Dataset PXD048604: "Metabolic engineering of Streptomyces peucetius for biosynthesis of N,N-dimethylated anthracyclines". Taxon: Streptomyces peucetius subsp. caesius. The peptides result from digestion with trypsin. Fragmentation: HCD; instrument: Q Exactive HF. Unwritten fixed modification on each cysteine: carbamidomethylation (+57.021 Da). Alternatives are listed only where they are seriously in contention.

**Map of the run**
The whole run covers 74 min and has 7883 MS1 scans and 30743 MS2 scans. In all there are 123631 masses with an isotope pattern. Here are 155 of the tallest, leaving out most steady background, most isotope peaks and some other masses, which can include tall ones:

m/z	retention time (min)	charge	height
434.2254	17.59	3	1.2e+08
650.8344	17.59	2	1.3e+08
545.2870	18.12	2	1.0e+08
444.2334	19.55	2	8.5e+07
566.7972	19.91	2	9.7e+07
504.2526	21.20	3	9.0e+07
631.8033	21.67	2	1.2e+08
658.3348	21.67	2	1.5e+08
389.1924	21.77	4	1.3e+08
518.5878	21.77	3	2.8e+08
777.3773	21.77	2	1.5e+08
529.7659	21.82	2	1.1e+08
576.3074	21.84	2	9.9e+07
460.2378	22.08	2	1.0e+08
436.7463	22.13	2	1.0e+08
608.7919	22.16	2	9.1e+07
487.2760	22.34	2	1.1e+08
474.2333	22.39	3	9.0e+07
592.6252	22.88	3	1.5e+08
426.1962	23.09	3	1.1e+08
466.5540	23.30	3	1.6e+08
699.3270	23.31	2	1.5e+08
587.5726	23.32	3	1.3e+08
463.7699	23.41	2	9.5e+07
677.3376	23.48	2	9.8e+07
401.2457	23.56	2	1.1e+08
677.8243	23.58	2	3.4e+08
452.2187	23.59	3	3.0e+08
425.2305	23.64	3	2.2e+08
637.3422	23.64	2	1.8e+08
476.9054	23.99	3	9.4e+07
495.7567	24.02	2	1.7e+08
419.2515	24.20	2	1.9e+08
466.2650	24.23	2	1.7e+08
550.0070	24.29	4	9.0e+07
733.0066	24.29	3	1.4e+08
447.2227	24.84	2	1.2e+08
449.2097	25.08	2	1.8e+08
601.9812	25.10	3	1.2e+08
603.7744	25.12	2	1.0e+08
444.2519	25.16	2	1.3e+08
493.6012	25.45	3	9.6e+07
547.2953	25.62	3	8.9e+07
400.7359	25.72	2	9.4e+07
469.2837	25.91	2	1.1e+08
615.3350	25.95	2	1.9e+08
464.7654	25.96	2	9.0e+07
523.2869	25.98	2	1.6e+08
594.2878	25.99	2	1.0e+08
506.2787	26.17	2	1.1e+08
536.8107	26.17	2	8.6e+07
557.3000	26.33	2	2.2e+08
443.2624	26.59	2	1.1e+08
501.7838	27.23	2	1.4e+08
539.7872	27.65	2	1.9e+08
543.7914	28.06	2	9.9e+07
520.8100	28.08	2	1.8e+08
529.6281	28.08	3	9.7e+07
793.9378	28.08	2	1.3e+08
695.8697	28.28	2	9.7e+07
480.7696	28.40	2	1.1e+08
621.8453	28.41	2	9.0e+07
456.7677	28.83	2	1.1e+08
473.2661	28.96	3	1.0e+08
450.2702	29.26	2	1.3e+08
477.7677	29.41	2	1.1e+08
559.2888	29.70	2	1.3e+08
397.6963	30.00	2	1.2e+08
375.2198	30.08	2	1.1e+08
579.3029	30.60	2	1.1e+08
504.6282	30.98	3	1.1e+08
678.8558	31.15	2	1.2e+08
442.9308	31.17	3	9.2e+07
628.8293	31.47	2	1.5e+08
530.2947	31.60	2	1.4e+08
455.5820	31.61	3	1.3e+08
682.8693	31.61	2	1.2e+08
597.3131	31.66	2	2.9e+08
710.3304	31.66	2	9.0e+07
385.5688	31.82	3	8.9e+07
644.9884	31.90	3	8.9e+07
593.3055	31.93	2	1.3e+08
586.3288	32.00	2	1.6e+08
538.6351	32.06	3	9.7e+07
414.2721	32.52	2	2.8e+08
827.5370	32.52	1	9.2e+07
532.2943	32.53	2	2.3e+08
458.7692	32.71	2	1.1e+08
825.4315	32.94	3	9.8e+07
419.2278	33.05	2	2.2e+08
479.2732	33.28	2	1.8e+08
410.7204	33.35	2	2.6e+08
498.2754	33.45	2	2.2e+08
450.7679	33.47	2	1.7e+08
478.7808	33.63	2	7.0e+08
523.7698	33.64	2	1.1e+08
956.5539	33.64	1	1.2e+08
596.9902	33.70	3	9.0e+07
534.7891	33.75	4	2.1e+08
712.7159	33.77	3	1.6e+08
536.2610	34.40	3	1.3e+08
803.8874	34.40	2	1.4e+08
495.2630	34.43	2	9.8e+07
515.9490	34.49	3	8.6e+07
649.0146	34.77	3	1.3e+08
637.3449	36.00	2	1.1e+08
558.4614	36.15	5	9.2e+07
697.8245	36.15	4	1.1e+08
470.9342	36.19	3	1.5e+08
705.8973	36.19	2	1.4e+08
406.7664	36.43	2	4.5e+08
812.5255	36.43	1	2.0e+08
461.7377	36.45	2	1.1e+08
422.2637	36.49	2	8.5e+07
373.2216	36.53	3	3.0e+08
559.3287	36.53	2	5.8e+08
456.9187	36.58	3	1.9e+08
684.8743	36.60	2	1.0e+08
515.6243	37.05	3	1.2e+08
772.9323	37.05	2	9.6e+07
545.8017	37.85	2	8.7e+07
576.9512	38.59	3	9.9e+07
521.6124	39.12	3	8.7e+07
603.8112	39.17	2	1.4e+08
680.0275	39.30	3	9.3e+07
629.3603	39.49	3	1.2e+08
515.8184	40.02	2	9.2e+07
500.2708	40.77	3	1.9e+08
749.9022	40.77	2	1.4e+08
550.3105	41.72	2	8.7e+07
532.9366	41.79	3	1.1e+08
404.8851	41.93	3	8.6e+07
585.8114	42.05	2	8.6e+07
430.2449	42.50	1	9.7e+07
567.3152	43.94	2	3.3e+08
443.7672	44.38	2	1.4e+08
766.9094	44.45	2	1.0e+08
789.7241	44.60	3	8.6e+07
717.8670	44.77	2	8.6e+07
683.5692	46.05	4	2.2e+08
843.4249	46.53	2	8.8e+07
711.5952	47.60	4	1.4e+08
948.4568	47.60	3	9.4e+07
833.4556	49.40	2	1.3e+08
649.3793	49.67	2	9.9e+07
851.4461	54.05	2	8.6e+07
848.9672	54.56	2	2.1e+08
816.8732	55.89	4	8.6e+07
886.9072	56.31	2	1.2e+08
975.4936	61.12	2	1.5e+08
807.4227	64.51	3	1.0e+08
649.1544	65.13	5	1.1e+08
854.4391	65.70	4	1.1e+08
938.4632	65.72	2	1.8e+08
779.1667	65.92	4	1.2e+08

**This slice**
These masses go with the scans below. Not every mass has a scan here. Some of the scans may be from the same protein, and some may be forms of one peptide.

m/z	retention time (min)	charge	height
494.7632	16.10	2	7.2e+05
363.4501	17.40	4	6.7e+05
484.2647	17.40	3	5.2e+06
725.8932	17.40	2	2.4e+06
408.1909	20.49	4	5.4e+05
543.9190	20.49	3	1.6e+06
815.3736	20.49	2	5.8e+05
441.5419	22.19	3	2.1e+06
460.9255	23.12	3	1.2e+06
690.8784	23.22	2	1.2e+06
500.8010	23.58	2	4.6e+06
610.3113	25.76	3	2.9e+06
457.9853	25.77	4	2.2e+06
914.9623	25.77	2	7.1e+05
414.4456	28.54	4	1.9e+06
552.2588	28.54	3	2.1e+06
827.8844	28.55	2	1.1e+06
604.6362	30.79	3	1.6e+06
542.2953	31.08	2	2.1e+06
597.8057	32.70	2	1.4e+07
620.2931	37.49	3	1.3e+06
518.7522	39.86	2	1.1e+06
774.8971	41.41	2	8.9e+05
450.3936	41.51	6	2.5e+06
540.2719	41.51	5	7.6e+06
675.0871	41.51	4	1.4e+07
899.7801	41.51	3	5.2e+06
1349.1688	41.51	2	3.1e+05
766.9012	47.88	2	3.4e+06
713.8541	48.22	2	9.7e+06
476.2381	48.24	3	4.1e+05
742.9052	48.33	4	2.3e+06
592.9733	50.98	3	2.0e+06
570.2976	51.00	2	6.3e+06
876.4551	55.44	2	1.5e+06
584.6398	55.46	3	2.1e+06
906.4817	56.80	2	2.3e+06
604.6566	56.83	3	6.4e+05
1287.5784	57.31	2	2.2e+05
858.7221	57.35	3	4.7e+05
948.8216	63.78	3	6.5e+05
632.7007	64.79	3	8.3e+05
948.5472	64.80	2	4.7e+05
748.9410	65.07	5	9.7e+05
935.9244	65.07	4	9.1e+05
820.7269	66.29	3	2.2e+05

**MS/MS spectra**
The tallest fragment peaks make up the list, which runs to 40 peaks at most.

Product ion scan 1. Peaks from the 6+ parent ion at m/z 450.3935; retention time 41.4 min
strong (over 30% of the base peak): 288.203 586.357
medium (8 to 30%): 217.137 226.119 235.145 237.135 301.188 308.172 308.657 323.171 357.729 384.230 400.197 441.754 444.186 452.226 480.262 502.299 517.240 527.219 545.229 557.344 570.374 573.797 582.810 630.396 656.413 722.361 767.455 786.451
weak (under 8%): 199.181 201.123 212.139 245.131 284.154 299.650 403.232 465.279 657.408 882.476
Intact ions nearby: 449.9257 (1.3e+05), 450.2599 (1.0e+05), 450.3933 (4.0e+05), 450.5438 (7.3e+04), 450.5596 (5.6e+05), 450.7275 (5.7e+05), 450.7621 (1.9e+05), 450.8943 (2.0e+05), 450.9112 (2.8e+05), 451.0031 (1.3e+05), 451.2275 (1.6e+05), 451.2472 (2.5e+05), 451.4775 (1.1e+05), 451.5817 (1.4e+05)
Candidate: DGRDTVYVHPPQWYTDHKVDLR
Conf.: probable
Identified fragments:
| m/z | ion |
|---|---|
| 288.203 | y2 |
| 545.229 | b5 |
| 630.396 | y5 |
| 400.197 | YVH internal |
| 384.230 | y6^2 |
| 502.299 | y4 |
| 527.219 | b5-18 |
| 323.171 | PPQ internal |
| 517.240 | a5 |
| 444.186 | b4 |
| 722.361 | y11-17^2 |
| 573.797 | y9^2 |
| 767.455 | y6 |
| 403.232 | y3 |
| 882.476 | y7 |

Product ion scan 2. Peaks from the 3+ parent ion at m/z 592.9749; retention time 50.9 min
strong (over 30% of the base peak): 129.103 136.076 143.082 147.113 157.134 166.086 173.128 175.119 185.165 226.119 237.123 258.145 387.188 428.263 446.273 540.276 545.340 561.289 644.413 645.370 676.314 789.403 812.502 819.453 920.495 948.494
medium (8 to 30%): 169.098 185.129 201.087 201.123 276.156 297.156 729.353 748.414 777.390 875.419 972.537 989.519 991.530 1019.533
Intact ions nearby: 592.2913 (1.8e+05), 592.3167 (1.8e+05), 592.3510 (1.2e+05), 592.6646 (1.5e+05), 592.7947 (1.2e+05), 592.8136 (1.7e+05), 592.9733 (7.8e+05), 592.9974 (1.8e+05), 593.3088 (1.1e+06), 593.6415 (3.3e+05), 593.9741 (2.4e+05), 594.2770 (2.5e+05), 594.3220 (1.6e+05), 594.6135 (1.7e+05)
Candidate: KDPQAFTSLLDGVEEK
Conf.: secure
Source protein: MBL fold metallo-hydrolase (OGH68_08480, A0ABY6I447)
Identified fragments:
| m/z | ion |
|---|---|
| 129.103 | y1-18 |
| 676.314 | y6 |
| 789.403 | y7 |
| 561.289 | y5 |
| 540.276 | b5 |
| 226.119 | b2-18 |
| 387.188 | y3-18 |
| 147.113 | y1 |
| 258.145 | y2-18 |
| 297.156 | PQA internal |
| 875.419 | b8 |
| 276.156 | y2 |
| 989.519 | y9 |

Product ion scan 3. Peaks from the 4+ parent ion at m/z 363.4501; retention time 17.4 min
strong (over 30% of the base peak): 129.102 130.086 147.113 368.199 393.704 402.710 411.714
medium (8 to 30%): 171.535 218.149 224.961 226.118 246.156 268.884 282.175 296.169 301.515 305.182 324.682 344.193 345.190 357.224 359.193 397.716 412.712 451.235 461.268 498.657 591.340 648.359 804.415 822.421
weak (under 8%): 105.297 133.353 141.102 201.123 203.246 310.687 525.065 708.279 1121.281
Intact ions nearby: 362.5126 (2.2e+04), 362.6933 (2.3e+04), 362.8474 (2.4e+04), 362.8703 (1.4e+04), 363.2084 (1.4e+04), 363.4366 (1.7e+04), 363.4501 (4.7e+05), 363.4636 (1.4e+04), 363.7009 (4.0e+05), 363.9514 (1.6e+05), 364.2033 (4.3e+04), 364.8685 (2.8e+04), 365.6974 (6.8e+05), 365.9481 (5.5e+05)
Candidate: ISRPHGSSPAVGSAK
Conf.: secure
Identified fragments:
| m/z | ion |
|---|---|
| 402.710 | b8-18^2 |
| 411.714 | b8^2 |
| 129.102 | y1-18 |
| 147.113 | y1 |
| 130.086 | y1-17 |
| 393.704 | y9-17^2 |
| 368.199 | b7^2 |
| 359.193 | p-17^4 |
| 344.193 | y4-18 |
| 461.268 | y5 |
| 218.149 | y2 |
| 804.415 | b8-18 |
| 591.340 | b5 |
| 822.421 | b8 |
| 451.235 | b9-18^2 |
| 305.182 | y3 |
| 324.682 | b6^2 |
| 357.224 | b3 |
| 296.169 | b5^2 |
| 648.359 | b6 |
| 201.123 | b2 |

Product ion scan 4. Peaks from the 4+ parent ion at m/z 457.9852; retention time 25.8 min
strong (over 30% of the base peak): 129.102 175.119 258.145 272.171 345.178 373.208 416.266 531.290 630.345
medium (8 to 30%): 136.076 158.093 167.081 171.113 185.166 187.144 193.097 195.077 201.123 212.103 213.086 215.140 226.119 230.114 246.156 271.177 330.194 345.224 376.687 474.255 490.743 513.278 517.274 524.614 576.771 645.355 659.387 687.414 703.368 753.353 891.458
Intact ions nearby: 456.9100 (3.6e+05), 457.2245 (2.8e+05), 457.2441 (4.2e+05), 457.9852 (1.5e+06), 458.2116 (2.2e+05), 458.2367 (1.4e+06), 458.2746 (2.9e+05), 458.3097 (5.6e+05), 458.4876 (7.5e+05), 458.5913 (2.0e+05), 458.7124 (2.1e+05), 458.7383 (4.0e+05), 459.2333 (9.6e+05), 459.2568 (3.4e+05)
Candidate: QEAARVDLDGDKDAVAR
Conf.: probable
Identified fragments:
| m/z | ion |
|---|---|
| 175.119 | y1 |
| 416.266 | y4 |
| 531.290 | y5 |
| 513.278 | y5-18 |
| 345.224 | y3 |
| 753.353 | b7-17 |
| 230.114 | a2 |
| 246.156 | y2 |
| 158.093 | y1-17 |
| 376.687 | b7-18^2 |
| 330.194 | y6^2 |
| 490.743 | b9-18^2 |
| 576.771 | b11-18^2 |
| 524.614 | y15^3 |
| 659.387 | y6 |

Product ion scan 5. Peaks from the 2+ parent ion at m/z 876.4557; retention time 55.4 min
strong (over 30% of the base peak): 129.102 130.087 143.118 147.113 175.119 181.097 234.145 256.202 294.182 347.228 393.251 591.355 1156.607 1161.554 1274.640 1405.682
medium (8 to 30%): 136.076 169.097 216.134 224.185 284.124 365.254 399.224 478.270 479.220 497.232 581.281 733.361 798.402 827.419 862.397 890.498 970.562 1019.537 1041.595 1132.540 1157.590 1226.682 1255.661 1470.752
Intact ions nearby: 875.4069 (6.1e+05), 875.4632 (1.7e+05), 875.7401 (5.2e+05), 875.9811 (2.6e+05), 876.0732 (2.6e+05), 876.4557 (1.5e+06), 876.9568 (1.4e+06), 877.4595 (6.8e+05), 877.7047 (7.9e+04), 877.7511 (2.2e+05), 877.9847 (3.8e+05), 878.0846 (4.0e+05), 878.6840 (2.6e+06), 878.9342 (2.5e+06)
Candidate: VGGPADVHELADLMISK
Conf.: secure
Source protein: MBL fold metallo-hydrolase (OGH68_08480, A0ABY6I447)
Identified fragments:
| m/z | ion |
|---|---|
| 234.145 | y2 |
| 129.102 | a2 |
| 1156.607 | y10 |
| 1274.640 | b13 |
| 347.228 | y3 |
| 1405.682 | b14 |
| 147.113 | y1 |
| 1161.554 | b12 |
| 591.355 | y5 |
| 130.087 | y1-17 |
| 581.281 | b12^2 |
| 478.270 | y4 |
| 1019.537 | y9 |
| 216.134 | y2-18 |
| 479.220 | b6-18 |
| 862.397 | b9 |
| 284.124 | PAD internal |
| 798.402 | y15^2 |
| 497.232 | b6 |
| 1255.661 | y11 |
| 890.498 | y8 |
| 733.361 | b8 |
| 169.097 | PA internal |

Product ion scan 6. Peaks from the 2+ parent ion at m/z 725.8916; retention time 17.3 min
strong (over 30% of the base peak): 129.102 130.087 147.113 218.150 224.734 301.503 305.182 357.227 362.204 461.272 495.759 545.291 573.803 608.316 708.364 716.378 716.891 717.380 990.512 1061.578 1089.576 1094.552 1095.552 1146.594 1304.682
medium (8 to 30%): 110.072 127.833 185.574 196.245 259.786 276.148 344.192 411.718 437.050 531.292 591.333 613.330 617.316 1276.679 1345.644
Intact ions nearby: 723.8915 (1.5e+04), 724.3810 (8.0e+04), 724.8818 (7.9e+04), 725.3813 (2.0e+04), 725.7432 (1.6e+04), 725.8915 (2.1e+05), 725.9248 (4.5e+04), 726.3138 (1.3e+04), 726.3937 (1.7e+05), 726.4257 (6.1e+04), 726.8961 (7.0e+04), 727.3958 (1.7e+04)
Same neutral mass as scan 3, at another charge and at about the same time. Shared peaks include scan 3's b3, b5, b8^2, y1, y2, y3 and y5.
Candidate: ISRPHGSSPAVGSAK
Conf.: secure
Identified fragments:
| m/z | ion |
|---|---|
| 129.102 | y1-18 |
| 362.204 | y4 |
| 1061.578 | a11 |
| 1089.576 | b11 |
| 147.113 | y1 |
| 495.759 | b10^2 |
| 218.150 | y2 |
| 990.512 | b10 |
| 357.227 | b3 |
| 716.891 | p-18^2 |
| 608.316 | b13-18^2 |
| 717.380 | p-17^2 |
| 573.803 | b12^2 |
| 545.291 | b11^2 |
| 130.087 | y1-17 |
| 1146.594 | b12 |
| 305.182 | y3 |
| 1304.682 | b14 |
| 1095.552 | y12 13C |
| 461.272 | y5 |
| 1094.552 | y12 |
| 411.718 | b8^2 |
| 344.192 | y4-18 |
| 617.316 | b13^2 |
| 591.333 | b5 |
| 1276.679 | a14 |
| 110.072 | imm H |

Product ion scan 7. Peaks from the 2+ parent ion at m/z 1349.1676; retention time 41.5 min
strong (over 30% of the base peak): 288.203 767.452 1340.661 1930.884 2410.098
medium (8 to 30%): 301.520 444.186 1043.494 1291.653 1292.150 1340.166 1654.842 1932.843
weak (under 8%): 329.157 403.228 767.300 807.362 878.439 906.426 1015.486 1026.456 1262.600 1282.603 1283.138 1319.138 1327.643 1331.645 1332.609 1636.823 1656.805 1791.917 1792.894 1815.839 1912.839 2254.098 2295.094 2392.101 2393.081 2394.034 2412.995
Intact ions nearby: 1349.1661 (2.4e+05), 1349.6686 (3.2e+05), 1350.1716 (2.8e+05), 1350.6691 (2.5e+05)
Same neutral mass as scan 1, in a different charge state and at about the same time. The peaks in common include that scan's b4, y2, y3 and y6.
Candidate: DGRDTVYVHPPQWYTDHKVDLR
Conf.: probable
Identified fragments:
| m/z | ion |
|---|---|
| 288.203 | y2 |
| 767.452 | y6 |
| 1930.884 | b16 |
| 1340.661 | p-17^2 |
| 2410.098 | b20 |
| 1292.150 | y21^2 13C |
| 1340.166 | p-18^2 |
| 1654.842 | y13 |
| 1043.494 | b9 |
| 1291.653 | y21^2 |
| 444.186 | b4 |
| 2393.081 | b20-17 |
| 2254.098 | y18 |
| 1815.839 | b15 |
| 1283.138 | y21-17^2 |
| 1912.839 | b16-18 |
| 2392.101 | b20-18 |
| 2295.094 | b19 |
| 1791.917 | y14 |
| 906.426 | b8 |
| 403.228 | y3 |
| 878.439 | a8 |
| 329.157 | b3 |
| 1026.456 | b9-17 |
| 1636.823 | y13-18 |
| 807.362 | b7 |

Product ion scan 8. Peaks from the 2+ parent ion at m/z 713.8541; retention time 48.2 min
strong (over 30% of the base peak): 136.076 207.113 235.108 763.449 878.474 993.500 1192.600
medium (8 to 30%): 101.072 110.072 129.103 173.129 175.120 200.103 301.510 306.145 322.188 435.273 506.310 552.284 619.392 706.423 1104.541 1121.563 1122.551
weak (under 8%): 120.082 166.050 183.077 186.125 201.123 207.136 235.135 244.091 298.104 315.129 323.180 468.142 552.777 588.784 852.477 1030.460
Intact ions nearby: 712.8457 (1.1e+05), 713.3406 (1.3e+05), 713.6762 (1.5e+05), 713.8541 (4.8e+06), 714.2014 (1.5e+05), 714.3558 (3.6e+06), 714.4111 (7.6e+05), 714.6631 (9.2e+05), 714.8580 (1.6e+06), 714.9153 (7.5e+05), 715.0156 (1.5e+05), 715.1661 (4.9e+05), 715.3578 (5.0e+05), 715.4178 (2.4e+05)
Candidate: AYAQDDGSLAIFR
Conf.: secure
Identified fragments:
| m/z | ion |
|---|---|
| 207.113 | a2 |
| 136.076 | imm Y |
| 235.108 | b2 |
| 993.500 | y9 |
| 763.449 | y7 |
| 878.474 | y8 |
| 1192.600 | y11 |
| 322.188 | y2 |
| 175.120 | y1 |
| 200.103 | AQ internal |
| 1121.563 | y10 |
| 506.310 | y4 |
| 1104.541 | y10-17 |
| 552.284 | y10-18^2 |
| 306.145 | b3 |
| 619.392 | y5 |
| 435.273 | y3 |
| 101.072 | imm Q |
| 173.129 | SL-28 internal |
| 706.423 | y6 |
| 315.129 | AQD internal |
| 552.777 | y10-17^2 |
| 120.082 | imm F |
| 201.123 | SL internal |
| 244.091 | QD internal |

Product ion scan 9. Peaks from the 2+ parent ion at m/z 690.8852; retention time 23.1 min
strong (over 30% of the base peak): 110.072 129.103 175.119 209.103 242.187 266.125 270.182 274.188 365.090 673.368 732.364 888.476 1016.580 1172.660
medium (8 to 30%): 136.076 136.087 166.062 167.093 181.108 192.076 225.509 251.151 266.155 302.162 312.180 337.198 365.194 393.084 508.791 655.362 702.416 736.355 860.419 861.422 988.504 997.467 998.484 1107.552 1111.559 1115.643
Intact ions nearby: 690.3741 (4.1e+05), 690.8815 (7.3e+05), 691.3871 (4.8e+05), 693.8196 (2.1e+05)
Candidate: AHGVKGEVTVEVR
Conf.: secure
Source protein: Ribosome maturation factor RimM (rimM, A0ABY6ICD8)
Identified fragments:
| m/z | ion |
|---|---|
| 209.103 | b2 |
| 266.125 | b3 |
| 888.476 | y8 |
| 1172.660 | y11 |
| 1016.580 | y9 |
| 110.072 | imm H |
| 274.188 | y2 |
| 175.119 | y1 |
| 365.194 | b4 |
| 655.362 | y12^2 |
| 1115.643 | y10 |
| 337.198 | a4 |
| 181.108 | a2 |
| 508.791 | y9^2 |
| 702.416 | y6 |

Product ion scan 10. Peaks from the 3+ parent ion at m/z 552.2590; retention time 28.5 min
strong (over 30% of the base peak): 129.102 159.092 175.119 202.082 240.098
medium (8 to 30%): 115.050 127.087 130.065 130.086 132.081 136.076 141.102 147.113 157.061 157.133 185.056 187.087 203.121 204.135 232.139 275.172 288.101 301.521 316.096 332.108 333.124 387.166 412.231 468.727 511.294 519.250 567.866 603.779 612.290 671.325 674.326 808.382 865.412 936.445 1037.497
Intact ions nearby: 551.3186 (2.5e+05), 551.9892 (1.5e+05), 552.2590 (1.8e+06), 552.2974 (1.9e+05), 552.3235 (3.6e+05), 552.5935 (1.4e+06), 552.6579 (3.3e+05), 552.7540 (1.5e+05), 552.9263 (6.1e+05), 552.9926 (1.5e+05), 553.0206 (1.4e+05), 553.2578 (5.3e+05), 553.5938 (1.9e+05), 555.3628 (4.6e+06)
Candidate: SNMVWTAGHCVHAGK
Conf.: secure
Source protein: Secreted protein (OGH68_27665, A0ABY6ICZ8)
Identified fragments:
| m/z | ion |
|---|---|
| 202.082 | b2 |
| 129.102 | y1-18 |
| 159.092 | imm W |
| 316.096 | b3-17 |
| 275.172 | y3 |
| 333.124 | b3 |
| 185.056 | b2-17 |
| 936.445 | y9 |
| 612.290 | y11^2 |
| 204.135 | y2 |
| 1037.497 | y10 |
| 865.412 | y8 |
| 603.779 | y11-17^2 |
| 671.325 | y6 |
| 519.250 | y10^2 |
| 412.231 | y4 |
| 808.382 | y7 |
| 147.113 | y1 |
| 468.727 | y9^2 |
| 130.086 | y1-17 |
| 511.294 | y5 |

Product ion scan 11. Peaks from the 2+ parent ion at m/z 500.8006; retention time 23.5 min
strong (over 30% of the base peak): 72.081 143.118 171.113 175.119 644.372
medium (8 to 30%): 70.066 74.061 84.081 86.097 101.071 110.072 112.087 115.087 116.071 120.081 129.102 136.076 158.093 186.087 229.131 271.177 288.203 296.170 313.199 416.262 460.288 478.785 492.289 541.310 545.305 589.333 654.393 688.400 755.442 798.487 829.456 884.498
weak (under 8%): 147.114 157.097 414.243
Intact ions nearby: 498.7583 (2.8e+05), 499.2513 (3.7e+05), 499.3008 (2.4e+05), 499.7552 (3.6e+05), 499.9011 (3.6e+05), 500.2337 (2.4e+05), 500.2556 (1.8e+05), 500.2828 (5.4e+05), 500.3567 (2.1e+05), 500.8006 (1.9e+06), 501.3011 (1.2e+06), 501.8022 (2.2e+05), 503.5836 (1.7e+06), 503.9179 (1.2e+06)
Candidate: VGRVELTAR
Conf.: secure
Source protein: MBL fold metallo-hydrolase (OGH68_08480, A0ABY6I447)
Identified fragments:
| m/z | ion |
|---|---|
| 175.119 | y1 |
| 72.081 | imm V |
| 158.093 | y1-17 |
| 86.097 | imm L/I |
| 688.400 | y6 |
| 129.102 | a2 |
| 589.333 | y5 |
| 460.288 | y4 |
| 112.087 | imm R-17 |
| 541.310 | b5 |
| 492.289 | p-17^2 |
| 884.498 | y8-17 |
| 296.170 | b3-17 |
| 229.131 | y2-17 |
| 654.393 | b6 |
| 313.199 | b3 |
| 755.442 | b7 |
| 74.061 | imm T |
| 157.097 | b2 |
| 414.243 | y7-17^2 |

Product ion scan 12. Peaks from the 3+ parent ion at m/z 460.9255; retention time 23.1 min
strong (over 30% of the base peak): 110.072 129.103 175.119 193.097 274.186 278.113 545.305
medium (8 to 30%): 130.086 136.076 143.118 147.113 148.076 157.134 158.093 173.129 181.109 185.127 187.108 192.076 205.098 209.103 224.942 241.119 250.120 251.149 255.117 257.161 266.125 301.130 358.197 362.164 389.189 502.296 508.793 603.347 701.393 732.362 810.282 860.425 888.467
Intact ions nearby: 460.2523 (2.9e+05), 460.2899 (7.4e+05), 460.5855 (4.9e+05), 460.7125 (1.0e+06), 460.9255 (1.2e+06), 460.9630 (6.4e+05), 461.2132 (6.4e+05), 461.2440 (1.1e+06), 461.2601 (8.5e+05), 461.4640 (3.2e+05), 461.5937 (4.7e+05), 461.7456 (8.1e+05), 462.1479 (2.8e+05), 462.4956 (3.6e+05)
The same neutral mass as scan 9, at another charge and at about the same time. Shared peaks include scan 9's b2, b3, y1, y2, y8 and y9^2.
Candidate: AHGVKGEVTVEVR
Conf.: secure
Source protein: Ribosome maturation factor RimM (rimM, A0ABY6ICD8)
Identified fragments:
| m/z | ion |
|---|---|
| 110.072 | imm H |
| 175.119 | y1 |
| 274.186 | y2 |
| 603.347 | y5 |
| 209.103 | b2 |
| 257.161 | y2-17 |
| 266.125 | b3 |
| 502.296 | y4 |
| 888.467 | y8 |
| 508.793 | y9^2 |
| 181.109 | a2 |
| 158.093 | y1-17 |

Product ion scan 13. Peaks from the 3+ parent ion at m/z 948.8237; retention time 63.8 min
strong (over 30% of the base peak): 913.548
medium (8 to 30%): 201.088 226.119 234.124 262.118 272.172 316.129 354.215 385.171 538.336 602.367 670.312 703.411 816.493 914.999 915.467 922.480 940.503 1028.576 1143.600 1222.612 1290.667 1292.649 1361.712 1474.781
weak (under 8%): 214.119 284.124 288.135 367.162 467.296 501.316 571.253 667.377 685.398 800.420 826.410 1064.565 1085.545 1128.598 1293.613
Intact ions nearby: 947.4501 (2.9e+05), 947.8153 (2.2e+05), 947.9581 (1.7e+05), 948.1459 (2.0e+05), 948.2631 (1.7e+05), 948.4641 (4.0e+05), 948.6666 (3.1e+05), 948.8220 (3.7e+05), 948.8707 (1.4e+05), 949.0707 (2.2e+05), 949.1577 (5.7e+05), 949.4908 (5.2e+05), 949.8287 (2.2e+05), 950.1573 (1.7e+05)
Candidate: AETTWEVAEPQKLAFDDPLTTLNVR
Conf.: secure
Identified fragments:
| m/z | ion |
|---|---|
| 913.548 | y8 |
| 1290.667 | y11 |
| 703.411 | y6 |
| 354.215 | PQK internal |
| 1028.576 | y9 |
| 1361.712 | y12 |
| 226.119 | PQ internal |
| 1143.600 | y10 |
| 201.088 | b2 |
| 602.367 | y5 |
| 385.171 | b4-18 |
| 1474.781 | y13 |
| 538.336 | PQKLA internal |
| 316.129 | WE internal |
| 816.493 | y7 |
| 685.398 | y6-18 |
| 288.135 | TW internal |
| 501.316 | y4 |
| 571.253 | b5-18 |
| 467.296 | PQKL internal |
| 214.119 | NV internal |
| 284.124 | b3-18 |
| 1128.598 | y20^2 |

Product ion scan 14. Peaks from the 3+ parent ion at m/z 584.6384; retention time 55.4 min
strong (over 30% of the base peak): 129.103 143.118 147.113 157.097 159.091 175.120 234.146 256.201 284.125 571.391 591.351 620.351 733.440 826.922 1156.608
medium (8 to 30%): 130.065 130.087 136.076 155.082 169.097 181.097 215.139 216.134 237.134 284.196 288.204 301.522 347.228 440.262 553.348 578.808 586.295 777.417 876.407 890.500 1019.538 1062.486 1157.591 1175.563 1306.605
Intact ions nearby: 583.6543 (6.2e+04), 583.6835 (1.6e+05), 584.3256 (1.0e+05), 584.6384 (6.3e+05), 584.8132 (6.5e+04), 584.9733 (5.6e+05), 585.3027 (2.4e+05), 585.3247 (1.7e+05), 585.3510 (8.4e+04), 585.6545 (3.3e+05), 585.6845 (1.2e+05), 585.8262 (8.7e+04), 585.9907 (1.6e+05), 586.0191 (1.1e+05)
The same neutral mass as scan 5, in a different charge state and at about the same time. Shared peaks include that scan's y1, y2, y3, y5, y8, y9 and y10.
Candidate: VGGPADVHELADLMISK
Conf.: secure
Source protein: MBL fold metallo-hydrolase (OGH68_08480, A0ABY6I447)
Identified fragments:
| m/z | ion |
|---|---|
| 234.146 | y2 |
| 129.103 | a2 |
| 157.097 | b2 |
| 826.922 | y16^2 |
| 1156.608 | y10 |
| 284.125 | PAD internal |
| 147.113 | y1 |
| 591.351 | y5 |
| 347.228 | y3 |
| 1019.538 | y9 |
| 890.500 | y8 |
| 130.087 | y1-17 |
| 216.134 | y2-18 |
| 777.417 | y7 |
| 237.134 | VH internal |
| 578.808 | y10^2 |
| 155.082 | GP internal |
| 169.097 | PA internal |

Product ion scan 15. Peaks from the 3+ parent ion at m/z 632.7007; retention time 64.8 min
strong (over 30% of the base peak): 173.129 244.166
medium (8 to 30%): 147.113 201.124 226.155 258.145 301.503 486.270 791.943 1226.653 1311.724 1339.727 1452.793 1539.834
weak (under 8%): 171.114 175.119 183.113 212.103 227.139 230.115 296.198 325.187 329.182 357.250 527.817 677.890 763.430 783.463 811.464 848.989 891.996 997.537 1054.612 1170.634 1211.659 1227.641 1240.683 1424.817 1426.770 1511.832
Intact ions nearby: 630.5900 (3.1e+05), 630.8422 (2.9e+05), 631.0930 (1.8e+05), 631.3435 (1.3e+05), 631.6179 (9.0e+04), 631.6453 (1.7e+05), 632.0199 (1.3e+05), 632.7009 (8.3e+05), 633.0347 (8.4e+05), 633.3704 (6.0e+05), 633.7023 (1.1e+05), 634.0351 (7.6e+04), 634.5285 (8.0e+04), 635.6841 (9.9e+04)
Candidate: ISLGATIADLREEGLLPK
Conf.: probable
Alternative assignments: ISLGATVAELREEGLLPK (outside chance)
Identified fragments for the leading candidate:
| m/z | ion |
|---|---|
| 244.166 | y2 |
| 173.129 | a2 |
| 226.155 | y2-18 |
| 201.124 | b2 |
| 791.943 | y15^2 |
| 147.113 | y1 |
| 1539.834 | b15 |
| 258.145 | SLG internal |
| 1240.683 | b12 |
| 527.817 | y9^2 |
| 891.996 | y17^2 |
| 183.113 | b2-18 |
| 357.250 | y3 |
| 1054.612 | y9 |
| 296.198 | b3-18 |
| 1511.832 | a15 |
| 171.114 | LG internal |
| 329.182 | SLGA internal |
| 1426.770 | b14 |
| 763.430 | y14^2 |
| 212.103 | GAT-18 internal |
| 227.139 | y2-17 |
| 230.115 | GAT internal |

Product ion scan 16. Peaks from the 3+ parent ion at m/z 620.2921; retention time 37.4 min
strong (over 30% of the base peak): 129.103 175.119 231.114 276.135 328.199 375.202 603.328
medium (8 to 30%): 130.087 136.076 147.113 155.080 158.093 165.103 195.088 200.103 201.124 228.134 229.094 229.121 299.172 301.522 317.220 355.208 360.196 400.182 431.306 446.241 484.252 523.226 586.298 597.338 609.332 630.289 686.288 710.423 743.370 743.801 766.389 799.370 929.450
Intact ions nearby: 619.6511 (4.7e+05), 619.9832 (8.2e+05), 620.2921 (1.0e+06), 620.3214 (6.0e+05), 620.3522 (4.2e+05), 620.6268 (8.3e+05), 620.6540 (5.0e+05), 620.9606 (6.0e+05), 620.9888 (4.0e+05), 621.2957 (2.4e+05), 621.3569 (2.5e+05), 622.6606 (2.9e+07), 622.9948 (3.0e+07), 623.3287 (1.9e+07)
Candidate: HGEGAAYLMCSHGDIIK
Conf.: probable
Identified fragments:
| m/z | ion |
|---|---|
| 129.103 | y1-18 |
| 136.076 | imm Y |
| 147.113 | y1 |
| 686.288 | b7 |
| 523.226 | b6 |
| 743.801 | b14^2 |
| 130.087 | y1-17 |
| 799.370 | b8 |
| 929.450 | y8 |
| 195.088 | b2 |
| 200.103 | GAA internal |

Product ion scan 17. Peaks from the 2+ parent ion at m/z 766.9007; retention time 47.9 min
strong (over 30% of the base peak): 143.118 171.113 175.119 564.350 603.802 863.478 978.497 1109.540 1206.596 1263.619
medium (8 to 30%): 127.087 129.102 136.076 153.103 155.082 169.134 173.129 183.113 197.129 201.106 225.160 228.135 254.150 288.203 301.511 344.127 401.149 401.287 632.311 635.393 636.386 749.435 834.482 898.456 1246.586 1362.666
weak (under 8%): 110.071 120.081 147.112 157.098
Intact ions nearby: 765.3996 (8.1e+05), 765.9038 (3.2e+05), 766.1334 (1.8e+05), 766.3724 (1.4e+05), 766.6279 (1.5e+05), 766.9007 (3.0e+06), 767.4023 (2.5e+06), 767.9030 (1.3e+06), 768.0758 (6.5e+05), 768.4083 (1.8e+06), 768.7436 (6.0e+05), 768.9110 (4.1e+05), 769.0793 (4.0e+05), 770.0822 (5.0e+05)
Candidate: VAVGPMDNNAYLLR
Conf.: secure
Source protein: MBL fold metallo-hydrolase (OGH68_08480, A0ABY6I447)
Identified fragments:
| m/z | ion |
|---|---|
| 171.113 | b2 |
| 1263.619 | y11 |
| 978.497 | y8 |
| 143.118 | a2 |
| 1206.596 | y10 |
| 863.478 | y7 |
| 603.802 | y10^2 |
| 1109.540 | y9 |
| 175.119 | y1 |
| 564.350 | y4 |
| 288.203 | y2 |
| 401.287 | y3 |
| 155.082 | GP internal |
| 127.087 | GP-28 internal |
| 129.102 | VG-28 internal |
| 635.393 | y5 |
| 749.435 | y6 |
| 153.103 | b2-18 |
| 632.311 | y11^2 |
| 228.135 | AVG internal |
| 136.076 | imm Y |
| 344.127 | PMD internal |
| 401.149 | GPMD internal |
| 254.150 | VGP internal |
| 1246.586 | y11-17 |
| 157.098 | VG internal |

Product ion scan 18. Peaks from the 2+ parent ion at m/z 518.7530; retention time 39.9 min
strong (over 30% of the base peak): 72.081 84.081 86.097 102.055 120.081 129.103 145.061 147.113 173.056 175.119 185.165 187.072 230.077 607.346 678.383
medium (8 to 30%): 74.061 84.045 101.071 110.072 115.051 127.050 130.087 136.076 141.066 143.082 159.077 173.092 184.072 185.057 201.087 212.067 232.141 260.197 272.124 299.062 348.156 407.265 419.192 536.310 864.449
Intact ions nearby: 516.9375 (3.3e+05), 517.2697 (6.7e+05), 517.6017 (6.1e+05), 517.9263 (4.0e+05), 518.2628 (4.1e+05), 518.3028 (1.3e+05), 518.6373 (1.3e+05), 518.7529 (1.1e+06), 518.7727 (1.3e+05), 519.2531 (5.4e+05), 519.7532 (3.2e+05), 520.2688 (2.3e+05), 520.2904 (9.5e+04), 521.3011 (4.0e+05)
Candidate: N(deam)GGEAAEFLK
Conf.: probable
Identified fragments:
| m/z | ion |
|---|---|
| 86.097 | imm L/I |
| 120.081 | imm F |
| 173.056 | b2 |
| 678.383 | y6 |
| 129.103 | y1-18 |
| 84.081 | imm K-17 |
| 145.061 | a2 |
| 147.113 | y1 |
| 102.055 | imm E |
| 230.077 | b3 |
| 607.346 | y5 |
| 187.072 | GE internal |
| 130.087 | y1-17 |
| 84.045 | imm E-18 |
| 407.265 | y3 |
| 260.197 | y2 |
| 201.087 | EA internal |
| 536.310 | y4 |
| 159.077 | GE-28 internal |
| 348.156 | AEF internal |
| 419.192 | AAEF internal |
| 864.449 | y8 |
| 212.067 | b3-18 |
| 173.092 | EA-28 internal |
| 272.124 | EAA internal |
| 143.082 | AA internal |
| 115.051 | GG internal |

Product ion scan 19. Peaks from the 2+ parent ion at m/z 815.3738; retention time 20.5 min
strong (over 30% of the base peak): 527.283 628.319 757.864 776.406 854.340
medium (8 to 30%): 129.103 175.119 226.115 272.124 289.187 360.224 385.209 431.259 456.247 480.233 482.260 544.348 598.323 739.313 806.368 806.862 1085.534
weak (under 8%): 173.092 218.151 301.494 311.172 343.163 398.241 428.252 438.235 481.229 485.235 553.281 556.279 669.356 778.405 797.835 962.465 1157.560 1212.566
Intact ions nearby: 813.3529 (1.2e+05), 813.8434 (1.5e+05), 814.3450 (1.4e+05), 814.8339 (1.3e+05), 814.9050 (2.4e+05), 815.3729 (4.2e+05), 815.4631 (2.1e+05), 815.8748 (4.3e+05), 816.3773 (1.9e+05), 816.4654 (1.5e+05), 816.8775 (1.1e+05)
Candidate: DSGDHRADPAQYAAR
Conf.: probable
Identified fragments:
| m/z | ion |
|---|---|
| 776.406 | y7 |
| 628.319 | y11^2 |
| 757.864 | y14^2 |
| 854.340 | b8 |
| 480.233 | DHRA internal |
| 175.119 | y1 |
| 806.862 | p-17^2 |
| 739.313 | b7 |
| 806.368 | p-18^2 |
| 962.465 | y9 |

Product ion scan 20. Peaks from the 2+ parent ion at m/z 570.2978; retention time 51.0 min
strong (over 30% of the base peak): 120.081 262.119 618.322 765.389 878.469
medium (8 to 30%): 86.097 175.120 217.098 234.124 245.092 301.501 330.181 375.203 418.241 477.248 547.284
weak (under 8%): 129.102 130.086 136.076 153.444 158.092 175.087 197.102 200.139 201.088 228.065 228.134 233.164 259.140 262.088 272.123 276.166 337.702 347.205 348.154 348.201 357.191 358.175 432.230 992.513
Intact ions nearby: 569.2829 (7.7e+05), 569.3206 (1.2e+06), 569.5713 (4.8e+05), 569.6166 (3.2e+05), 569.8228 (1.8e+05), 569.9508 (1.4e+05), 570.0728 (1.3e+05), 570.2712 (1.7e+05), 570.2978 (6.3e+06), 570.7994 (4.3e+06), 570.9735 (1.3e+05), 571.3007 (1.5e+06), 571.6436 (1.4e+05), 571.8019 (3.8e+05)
Candidate: FNLFAEAATR
Conf.: secure
Identified fragments:
| m/z | ion |
|---|---|
| 120.081 | imm F |
| 262.119 | b2 |
| 618.322 | y6 |
| 765.389 | y7 |
| 878.469 | y8 |
| 418.241 | y4 |
| 330.181 | y3-17 |
| 547.284 | y5 |
| 86.097 | imm L/I |
| 245.092 | b2-17 |
| 375.203 | b3 |
| 175.120 | y1 |
| 234.124 | a2 |
| 347.205 | y3 |
| 992.513 | y9 |
| 200.139 | NL-28 internal |
| 228.134 | NL internal |
| 276.166 | y2 |
| 357.191 | b3-18 |
| 259.140 | y2-17 |
| 358.175 | b3-17 |
| 201.088 | AE internal |
| 272.123 | AEA internal |
| 348.154 | FAE internal |
| 158.092 | y1-17 |

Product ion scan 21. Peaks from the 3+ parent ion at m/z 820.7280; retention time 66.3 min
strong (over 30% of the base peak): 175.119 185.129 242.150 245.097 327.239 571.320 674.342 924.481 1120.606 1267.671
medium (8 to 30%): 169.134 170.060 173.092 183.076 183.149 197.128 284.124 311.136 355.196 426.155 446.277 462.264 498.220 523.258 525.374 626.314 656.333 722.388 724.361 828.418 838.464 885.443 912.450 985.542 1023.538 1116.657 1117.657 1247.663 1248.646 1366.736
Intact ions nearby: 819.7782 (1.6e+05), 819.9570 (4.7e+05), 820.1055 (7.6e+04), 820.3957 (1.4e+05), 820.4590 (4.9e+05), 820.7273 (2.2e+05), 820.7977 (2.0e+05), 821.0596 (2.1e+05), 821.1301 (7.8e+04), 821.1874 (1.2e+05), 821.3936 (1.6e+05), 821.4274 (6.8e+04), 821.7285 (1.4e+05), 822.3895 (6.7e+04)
Candidate: EAQDFVNPIIEDLWDPDRMR via the M+1 peak
Conf.: probable
Source protein: Secreted protein (OGH68_27665, A0ABY6ICZ8)
Identified fragments:
| m/z | ion |
|---|---|
| 674.342 | y5 |
| 175.119 | y1 |
| 828.418 | y13^2 |
| 311.136 | b3-18 |
| 656.333 | y5-18 |
| 173.092 | a2 |
| 462.264 | y3 |
| 885.443 | y14^2 |
| 183.076 | b2-18 |

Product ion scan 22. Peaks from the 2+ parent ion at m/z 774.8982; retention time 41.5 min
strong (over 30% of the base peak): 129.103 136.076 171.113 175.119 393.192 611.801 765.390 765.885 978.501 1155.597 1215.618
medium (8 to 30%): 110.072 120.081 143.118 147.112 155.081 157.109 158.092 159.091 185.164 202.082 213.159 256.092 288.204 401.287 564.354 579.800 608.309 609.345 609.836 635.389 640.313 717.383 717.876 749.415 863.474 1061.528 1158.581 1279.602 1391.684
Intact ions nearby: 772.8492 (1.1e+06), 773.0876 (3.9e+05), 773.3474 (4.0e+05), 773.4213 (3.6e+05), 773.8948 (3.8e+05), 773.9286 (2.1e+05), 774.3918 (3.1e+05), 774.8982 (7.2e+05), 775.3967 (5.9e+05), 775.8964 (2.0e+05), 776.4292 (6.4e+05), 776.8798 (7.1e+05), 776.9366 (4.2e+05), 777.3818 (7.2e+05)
Against scan 17, this peptide measures about 15.99 Da heavier. Recurring here: scan 17's b2, y1, y2, y3, y4, y5, y7 and y8. Shifted by that mass, divided by the ion's charge: that scan's y10^2 to 611.801, y11 to 1279.602, y11^2 to 640.313.
Candidate: VAVGPM(ox)DNNAYLLR
Conf.: secure
Source protein: MBL fold metallo-hydrolase (OGH68_08480, A0ABY6I447)
Identified fragments:
| m/z | ion |
|---|---|
| 175.119 | y1 |
| 171.113 | b2 |
| 611.801 | y10^2 |
| 978.501 | y8 |
| 765.885 | p-18^2 |
| 136.076 | imm Y |
| 1215.618 | y11-64 |
| 143.118 | a2 |
| 288.204 | y2 |
| 863.474 | y7 |
| 564.354 | y4 |
| 579.800 | y10-64^2 |
| 401.287 | y3 |
| 635.389 | y5 |
| 157.109 | y1-18 |
| 1279.602 | y11 |
| 608.309 | y11-64^2 |
| 640.313 | y11^2 |
| 158.092 | y1-17 |
| 155.081 | GP internal |

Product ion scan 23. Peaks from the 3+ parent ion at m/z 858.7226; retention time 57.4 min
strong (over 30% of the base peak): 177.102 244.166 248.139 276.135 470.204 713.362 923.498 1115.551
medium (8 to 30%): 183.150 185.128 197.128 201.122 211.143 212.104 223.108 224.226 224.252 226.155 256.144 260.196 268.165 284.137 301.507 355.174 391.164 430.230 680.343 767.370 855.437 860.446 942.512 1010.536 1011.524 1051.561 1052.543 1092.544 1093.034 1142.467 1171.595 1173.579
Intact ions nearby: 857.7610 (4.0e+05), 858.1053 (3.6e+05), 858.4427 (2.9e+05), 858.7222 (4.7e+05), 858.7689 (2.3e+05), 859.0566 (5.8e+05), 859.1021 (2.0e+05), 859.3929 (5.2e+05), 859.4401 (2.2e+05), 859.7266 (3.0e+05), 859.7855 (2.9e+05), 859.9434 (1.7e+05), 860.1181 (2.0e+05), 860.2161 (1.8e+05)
Candidate: ALDDDEGPNTGGMGAYSPLPWADPK
Conf.: probable
Identified fragments:
| m/z | ion |
|---|---|
| 470.204 | PWAD internal |
| 713.362 | y6 |
| 244.166 | y2 |
| 923.498 | y8 |
| 1010.536 | y9 |
| 680.343 | PLPWAD internal |
| 185.128 | b2 |
| 355.174 | PWA internal |
| 226.155 | y2-18 |
| 430.230 | y4 |
| 1142.467 | b12 |

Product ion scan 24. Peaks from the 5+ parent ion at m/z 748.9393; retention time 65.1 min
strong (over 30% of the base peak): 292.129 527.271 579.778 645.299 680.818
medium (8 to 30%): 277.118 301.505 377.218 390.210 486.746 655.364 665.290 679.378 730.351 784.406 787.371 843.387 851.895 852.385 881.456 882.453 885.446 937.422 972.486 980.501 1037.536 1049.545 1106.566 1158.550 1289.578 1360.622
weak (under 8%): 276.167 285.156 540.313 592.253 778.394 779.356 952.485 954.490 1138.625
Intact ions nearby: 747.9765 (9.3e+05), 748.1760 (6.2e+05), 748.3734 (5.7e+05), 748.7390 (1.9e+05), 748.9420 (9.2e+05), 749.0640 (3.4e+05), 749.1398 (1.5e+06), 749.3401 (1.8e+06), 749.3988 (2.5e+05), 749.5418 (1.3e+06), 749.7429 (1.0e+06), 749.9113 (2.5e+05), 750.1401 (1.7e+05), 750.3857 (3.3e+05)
Candidate: YGAIEMLDAMAHDGLTDSFENVAMGESTEKHNTR
Conf.: probable
Identified fragments:
| m/z | ion |
|---|---|
| 680.818 | y12^2 |
| 292.129 | b3 |
| 645.299 | y11^2 |
| 527.271 | y4 |
| 579.778 | y10^2 |
| 1158.550 | y10 |
| 787.371 | y14^2 |
| 972.486 | y8 |
| 655.364 | y5 |
| 730.351 | y13^2 |
| 390.210 | y3 |
| 851.895 | y15^2 |
| 277.118 | FE internal |
| 784.406 | y6 |
| 486.746 | y8^2 |
| 665.290 | b6 |
| 885.446 | y7 |
| 843.387 | y15-17^2 |
| 1360.622 | y12 |
| 285.156 | NVA internal |
| 276.167 | y2 |

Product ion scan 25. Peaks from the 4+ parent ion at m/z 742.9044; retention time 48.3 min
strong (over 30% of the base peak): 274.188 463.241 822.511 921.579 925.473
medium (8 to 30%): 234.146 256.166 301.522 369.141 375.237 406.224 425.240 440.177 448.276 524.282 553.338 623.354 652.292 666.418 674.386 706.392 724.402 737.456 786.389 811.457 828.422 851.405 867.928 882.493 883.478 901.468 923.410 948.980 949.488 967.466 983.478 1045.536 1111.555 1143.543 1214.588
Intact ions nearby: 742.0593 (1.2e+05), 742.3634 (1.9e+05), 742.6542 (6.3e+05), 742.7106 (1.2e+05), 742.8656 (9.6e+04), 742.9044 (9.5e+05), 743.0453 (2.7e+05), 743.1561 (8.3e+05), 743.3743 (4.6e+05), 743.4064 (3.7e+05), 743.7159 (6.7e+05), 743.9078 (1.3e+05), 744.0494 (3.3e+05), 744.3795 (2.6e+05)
Candidate: no reliable match

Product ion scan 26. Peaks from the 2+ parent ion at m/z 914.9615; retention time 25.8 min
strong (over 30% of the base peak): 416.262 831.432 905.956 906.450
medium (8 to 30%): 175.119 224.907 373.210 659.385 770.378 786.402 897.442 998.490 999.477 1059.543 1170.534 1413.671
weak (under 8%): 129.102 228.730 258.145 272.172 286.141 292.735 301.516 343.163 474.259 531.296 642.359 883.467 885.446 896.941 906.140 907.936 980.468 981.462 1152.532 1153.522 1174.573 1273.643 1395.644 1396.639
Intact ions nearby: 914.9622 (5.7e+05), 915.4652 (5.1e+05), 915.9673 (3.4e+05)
The same neutral mass as scan 4, at another charge and at about the same time. The peaks in common include scan 4's y1, y4, y5 and y6.
Candidate: QEAARVDLDGDKDAVAR
Conf.: secure
Identified fragments:
| m/z | ion |
|---|---|
| 906.450 | p-17^2 |
| 905.956 | p-18^2 |
| 416.262 | y4 |
| 831.432 | y8 |
| 998.490 | b9 |
| 659.385 | y6 |
| 175.119 | y1 |
| 1170.534 | b11 |
| 1059.543 | y10 |
| 770.378 | b7 |
| 1413.671 | b13 |
| 786.402 | y15^2 |
| 1153.522 | b11-17 |
| 1396.639 | b13-17 |
| 1395.644 | b13-18 |
| 286.141 | LDG internal |
| 981.462 | b9-17 |
| 1152.532 | b11-18 |
| 1273.643 | y12 |
| 531.296 | y5 |
| 1174.573 | y11 |
| 883.467 | b8 |
| 642.359 | y6-17 |

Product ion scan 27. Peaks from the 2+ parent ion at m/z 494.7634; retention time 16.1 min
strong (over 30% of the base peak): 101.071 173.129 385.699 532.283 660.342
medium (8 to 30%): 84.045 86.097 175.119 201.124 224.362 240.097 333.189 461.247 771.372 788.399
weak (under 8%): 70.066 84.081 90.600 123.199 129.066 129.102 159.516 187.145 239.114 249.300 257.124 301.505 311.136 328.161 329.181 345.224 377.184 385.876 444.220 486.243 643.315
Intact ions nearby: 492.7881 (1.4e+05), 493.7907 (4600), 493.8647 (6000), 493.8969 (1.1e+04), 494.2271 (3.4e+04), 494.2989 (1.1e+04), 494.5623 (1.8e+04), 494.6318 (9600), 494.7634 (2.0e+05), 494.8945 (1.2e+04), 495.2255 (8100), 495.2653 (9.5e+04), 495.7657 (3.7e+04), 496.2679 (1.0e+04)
Candidate: SLQQAQGTR
Conf.: secure
Identified fragments:
| m/z | ion |
|---|---|
| 173.129 | a2 |
| 385.699 | y7-18^2 |
| 660.342 | y6 |
| 101.071 | imm Q |
| 532.283 | y5 |
| 86.097 | imm L/I |
| 788.399 | y7 |
| 84.045 | imm Q-17 |
| 333.189 | y3 |
| 461.247 | y4 |
| 201.124 | b2 |
| 175.119 | y1 |
| 771.372 | y7-17 |
| 643.315 | y6-17 |
| 444.220 | y4-17 |
| 329.181 | b3 |
| 257.124 | QQ internal |
| 328.161 | QQA internal |

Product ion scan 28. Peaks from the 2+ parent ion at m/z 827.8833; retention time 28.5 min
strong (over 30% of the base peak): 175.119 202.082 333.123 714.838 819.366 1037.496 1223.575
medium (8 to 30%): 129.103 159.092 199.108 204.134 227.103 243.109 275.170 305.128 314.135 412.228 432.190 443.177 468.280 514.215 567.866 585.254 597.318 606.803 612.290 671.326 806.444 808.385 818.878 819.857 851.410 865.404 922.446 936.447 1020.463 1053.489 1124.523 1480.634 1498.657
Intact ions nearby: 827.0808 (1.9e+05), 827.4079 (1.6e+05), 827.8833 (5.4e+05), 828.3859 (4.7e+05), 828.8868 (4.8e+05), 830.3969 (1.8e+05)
Same neutral mass as scan 10, in a different charge state and at about the same time. Shared peaks include scan 10's y3, y4, y6, y7, y8, y9, y10 and y11^2.
Candidate: SNMVWTAGHCVHAGK
Conf.: secure
Source protein: Secreted protein (OGH68_27665, A0ABY6ICZ8)
Identified fragments:
| m/z | ion |
|---|---|
| 202.082 | b2 |
| 333.123 | b3 |
| 1223.575 | y11 |
| 819.366 | p-17^2 |
| 1037.496 | y10 |
| 936.447 | y9 |
| 818.878 | p-18^2 |
| 865.404 | y8 |
| 129.103 | y1-18 |
| 432.190 | b4 |
| 275.170 | y3 |
| 412.228 | y4 |
| 808.385 | y7 |
| 671.326 | y6 |
| 159.092 | imm W |
| 1020.463 | y10-17 |
| 612.290 | y11^2 |
| 204.134 | y2 |
| 305.128 | a3 |

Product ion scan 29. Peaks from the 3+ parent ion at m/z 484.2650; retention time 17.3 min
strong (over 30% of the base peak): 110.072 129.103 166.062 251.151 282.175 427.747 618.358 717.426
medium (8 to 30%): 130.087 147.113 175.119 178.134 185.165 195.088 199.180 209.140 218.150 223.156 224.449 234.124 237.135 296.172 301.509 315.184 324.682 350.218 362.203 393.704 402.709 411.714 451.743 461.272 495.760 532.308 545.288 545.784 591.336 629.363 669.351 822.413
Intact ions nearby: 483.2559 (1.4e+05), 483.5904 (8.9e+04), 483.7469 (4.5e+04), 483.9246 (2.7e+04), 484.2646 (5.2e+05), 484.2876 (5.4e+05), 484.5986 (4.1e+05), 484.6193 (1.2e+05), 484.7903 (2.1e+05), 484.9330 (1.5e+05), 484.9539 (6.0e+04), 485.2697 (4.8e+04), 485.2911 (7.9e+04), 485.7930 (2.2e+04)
Same neutral mass as scan 3, at another charge and at about the same time. Shared peaks include that scan's b5, b5^2, b6^2, b8^2, y1, y2 and y5.
Candidate: ISRPHGSSPAVGSAK
Conf.: secure
Identified fragments:
| m/z | ion |
|---|---|
| 129.103 | y1-18 |
| 110.072 | imm H |
| 629.363 | y7 |
| 669.351 | y14^2 |
| 362.203 | y4 |
| 147.113 | y1 |
| 315.184 | y7^2 |
| 130.087 | y1-17 |
| 461.272 | y5 |
| 296.172 | b5^2 |
| 591.336 | b5 |
| 402.709 | b8-18^2 |
| 218.150 | y2 |
| 532.308 | y6 |
| 495.760 | b10^2 |
| 324.682 | b6^2 |
| 393.704 | y9-17^2 |
| 545.288 | b11^2 |
| 411.714 | b8^2 |

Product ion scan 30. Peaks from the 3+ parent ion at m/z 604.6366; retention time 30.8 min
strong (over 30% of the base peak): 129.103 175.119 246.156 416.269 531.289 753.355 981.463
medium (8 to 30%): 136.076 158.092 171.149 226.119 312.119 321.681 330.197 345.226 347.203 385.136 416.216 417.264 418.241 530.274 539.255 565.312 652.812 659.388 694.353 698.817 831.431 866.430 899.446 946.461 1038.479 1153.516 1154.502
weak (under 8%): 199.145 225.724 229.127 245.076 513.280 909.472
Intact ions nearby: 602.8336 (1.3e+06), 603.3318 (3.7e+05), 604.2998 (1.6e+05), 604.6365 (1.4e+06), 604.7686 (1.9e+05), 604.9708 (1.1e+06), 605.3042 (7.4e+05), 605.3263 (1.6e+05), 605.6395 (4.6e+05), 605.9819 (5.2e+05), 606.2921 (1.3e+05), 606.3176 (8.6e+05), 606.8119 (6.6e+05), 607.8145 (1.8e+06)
Compared with scan 26, this peptide measures about 17.02 Da lighter. Recurring here: scan 26's y1, y4, y5, y6 and y8. Shifted by that mass: that scan's b7 to 753.355, b8 to 866.430, b9 to 981.463, b11 to 1153.516.
Candidate: (pyro)-QEAARVDLDGDKDAVAR
Conf.: secure
Identified fragments:
| m/z | ion |
|---|---|
| 531.289 | y5 |
| 753.355 | b7 |
| 416.269 | y4 |
| 175.119 | y1 |
| 981.463 | b9 |
| 246.156 | y2 |
| 1153.516 | b11 |
| 330.197 | y6^2 |
| 659.388 | y6 |
| 345.226 | y3 |
| 416.216 | y8^2 |
| 539.255 | b5 |
| 866.430 | b8 |
| 831.431 | y8 |
| 1038.479 | b10 |
| 530.274 | y10^2 |
| 158.092 | y1-17 |
| 312.119 | b3 |
| 698.817 | b13^2 |
| 321.681 | y6-17^2 |
| 946.461 | y9 |
| 229.127 | y2-17 |
| 513.280 | y5-18 |

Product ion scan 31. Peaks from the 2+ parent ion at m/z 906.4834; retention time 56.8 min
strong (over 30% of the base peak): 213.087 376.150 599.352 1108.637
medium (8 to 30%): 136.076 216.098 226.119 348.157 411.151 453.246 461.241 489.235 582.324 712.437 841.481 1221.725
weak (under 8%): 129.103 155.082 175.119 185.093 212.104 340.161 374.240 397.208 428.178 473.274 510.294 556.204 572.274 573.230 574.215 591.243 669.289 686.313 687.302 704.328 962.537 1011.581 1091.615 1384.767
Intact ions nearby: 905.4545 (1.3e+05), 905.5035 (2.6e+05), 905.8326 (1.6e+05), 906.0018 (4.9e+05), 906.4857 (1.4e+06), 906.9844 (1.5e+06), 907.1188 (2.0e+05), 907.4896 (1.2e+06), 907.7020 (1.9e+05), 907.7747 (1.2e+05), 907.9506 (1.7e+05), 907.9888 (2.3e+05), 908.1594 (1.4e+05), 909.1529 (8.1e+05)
Candidate: TNPDYLPGIELPQNLK
Conf.: secure
Identified fragments:
| m/z | ion |
|---|---|
| 1108.637 | y10 |
| 599.352 | y5 |
| 376.150 | PDY internal |
| 213.087 | PD internal |
| 216.098 | b2 |
| 712.437 | y6 |
| 226.119 | PQ internal |
| 489.235 | PDYL internal |
| 453.246 | LPQN internal |
| 1221.725 | y11 |
| 582.324 | y5-17 |
| 841.481 | y7 |
| 411.151 | b4-17 |
| 136.076 | imm Y |
| 397.208 | PGIE internal |
| 1011.581 | y9 |
| 340.161 | PQN internal |
| 129.103 | y1-18 |
| 510.294 | PGIEL internal |
| 1091.615 | y10-17 |
| 574.215 | b5-17 |
| 374.240 | y3 |
| 704.328 | b6 |
| 687.302 | b6-17 |
| 686.313 | b6-18 |
| 212.104 | NP internal |
| 591.243 | b5 |
| 428.178 | b4 |
| 185.093 | PD-28 internal |
| 573.230 | b5-18 |
| 155.082 | PG internal |

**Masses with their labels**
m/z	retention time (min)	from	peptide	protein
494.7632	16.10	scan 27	SLQQAQGTR	-
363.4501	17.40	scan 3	ISRPHGSSPAVGSAK	-
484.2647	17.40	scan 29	ISRPHGSSPAVGSAK	-
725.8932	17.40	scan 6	ISRPHGSSPAVGSAK	-
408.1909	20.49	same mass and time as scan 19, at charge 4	DSGDHRADPAQYAAR	-
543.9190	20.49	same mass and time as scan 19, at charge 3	DSGDHRADPAQYAAR	-
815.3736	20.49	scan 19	DSGDHRADPAQYAAR	-
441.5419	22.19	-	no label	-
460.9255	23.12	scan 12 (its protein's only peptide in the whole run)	AHGVKGEVTVEVR	rimM (rests on one peptide)
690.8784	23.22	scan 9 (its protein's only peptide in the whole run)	AHGVKGEVTVEVR	rimM (rests on one peptide)
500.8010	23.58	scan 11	VGRVELTAR	MBL fold metallo-hydrolase (A0ABY6I447)
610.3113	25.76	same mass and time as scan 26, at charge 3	QEAARVDLDGDKDAVAR	-
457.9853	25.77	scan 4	QEAARVDLDGDKDAVAR	-
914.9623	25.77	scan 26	QEAARVDLDGDKDAVAR	-
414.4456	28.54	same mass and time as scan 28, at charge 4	SNMVWTAGHCVHAGK	Secreted protein (A0ABY6ICZ8)
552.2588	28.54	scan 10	SNMVWTAGHCVHAGK	Secreted protein (A0ABY6ICZ8)
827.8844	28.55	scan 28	SNMVWTAGHCVHAGK	Secreted protein (A0ABY6ICZ8)
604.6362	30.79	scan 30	(pyro)-QEAARVDLDGDKDAVAR	-
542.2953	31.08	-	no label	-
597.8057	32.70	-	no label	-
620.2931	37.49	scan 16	HGEGAAYLMCSHGDIIK	-
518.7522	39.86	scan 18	N(deam)GGEAAEFLK	-
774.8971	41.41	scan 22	VAVGPM(ox)DNNAYLLR	MBL fold metallo-hydrolase (A0ABY6I447)
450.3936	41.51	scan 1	DGRDTVYVHPPQWYTDHKVDLR	-
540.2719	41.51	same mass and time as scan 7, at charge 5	DGRDTVYVHPPQWYTDHKVDLR	-
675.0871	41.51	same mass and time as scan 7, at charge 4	DGRDTVYVHPPQWYTDHKVDLR	-
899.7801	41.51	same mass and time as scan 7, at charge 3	DGRDTVYVHPPQWYTDHKVDLR	-
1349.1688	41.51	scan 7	DGRDTVYVHPPQWYTDHKVDLR	-
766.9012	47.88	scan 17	VAVGPMDNNAYLLR	MBL fold metallo-hydrolase (A0ABY6I447)
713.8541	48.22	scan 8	AYAQDDGSLAIFR	-
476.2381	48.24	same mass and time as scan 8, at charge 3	AYAQDDGSLAIFR	-
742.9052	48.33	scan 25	no label	-
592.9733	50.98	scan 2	KDPQAFTSLLDGVEEK	MBL fold metallo-hydrolase (A0ABY6I447)
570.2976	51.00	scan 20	FNLFAEAATR	-
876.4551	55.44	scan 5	VGGPADVHELADLMISK	MBL fold metallo-hydrolase (A0ABY6I447)
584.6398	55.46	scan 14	VGGPADVHELADLMISK	MBL fold metallo-hydrolase (A0ABY6I447)
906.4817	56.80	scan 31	TNPDYLPGIELPQNLK	-
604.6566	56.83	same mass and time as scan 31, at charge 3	TNPDYLPGIELPQNLK	-
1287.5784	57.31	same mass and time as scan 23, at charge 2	ALDDDEGPNTGGMGAYSPLPWADPK	-
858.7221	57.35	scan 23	ALDDDEGPNTGGMGAYSPLPWADPK	-
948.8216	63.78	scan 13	AETTWEVAEPQKLAFDDPLTTLNVR	-
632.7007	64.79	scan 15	ISLGATIADLREEGLLPK	-
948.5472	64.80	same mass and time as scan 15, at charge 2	ISLGATIADLREEGLLPK	-
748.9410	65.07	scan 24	YGAIEMLDAMAHDGLTDSFENVAMGESTEKHNTR	-
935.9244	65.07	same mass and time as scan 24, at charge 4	YGAIEMLDAMAHDGLTDSFENVAMGESTEKHNTR	-
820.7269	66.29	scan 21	EAQDFVNPIIEDLWDPDRMR via the M+1 peak	Secreted protein (A0ABY6ICZ8)

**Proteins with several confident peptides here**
- Scans 2, 5, 11, 14, 17 and 22: 4 peptides of MBL fold metallo-hydrolase (OGH68_08480, A0ABY6I447). These scans cover residues 9-39, 120-128 and 167-182 of its 218 residues.
- Scans 10, 21 and 28: 2 peptides of Secreted protein (OGH68_27665, A0ABY6ICZ8). These scans cover residues 83-102 and 174-188 of its 391 residues.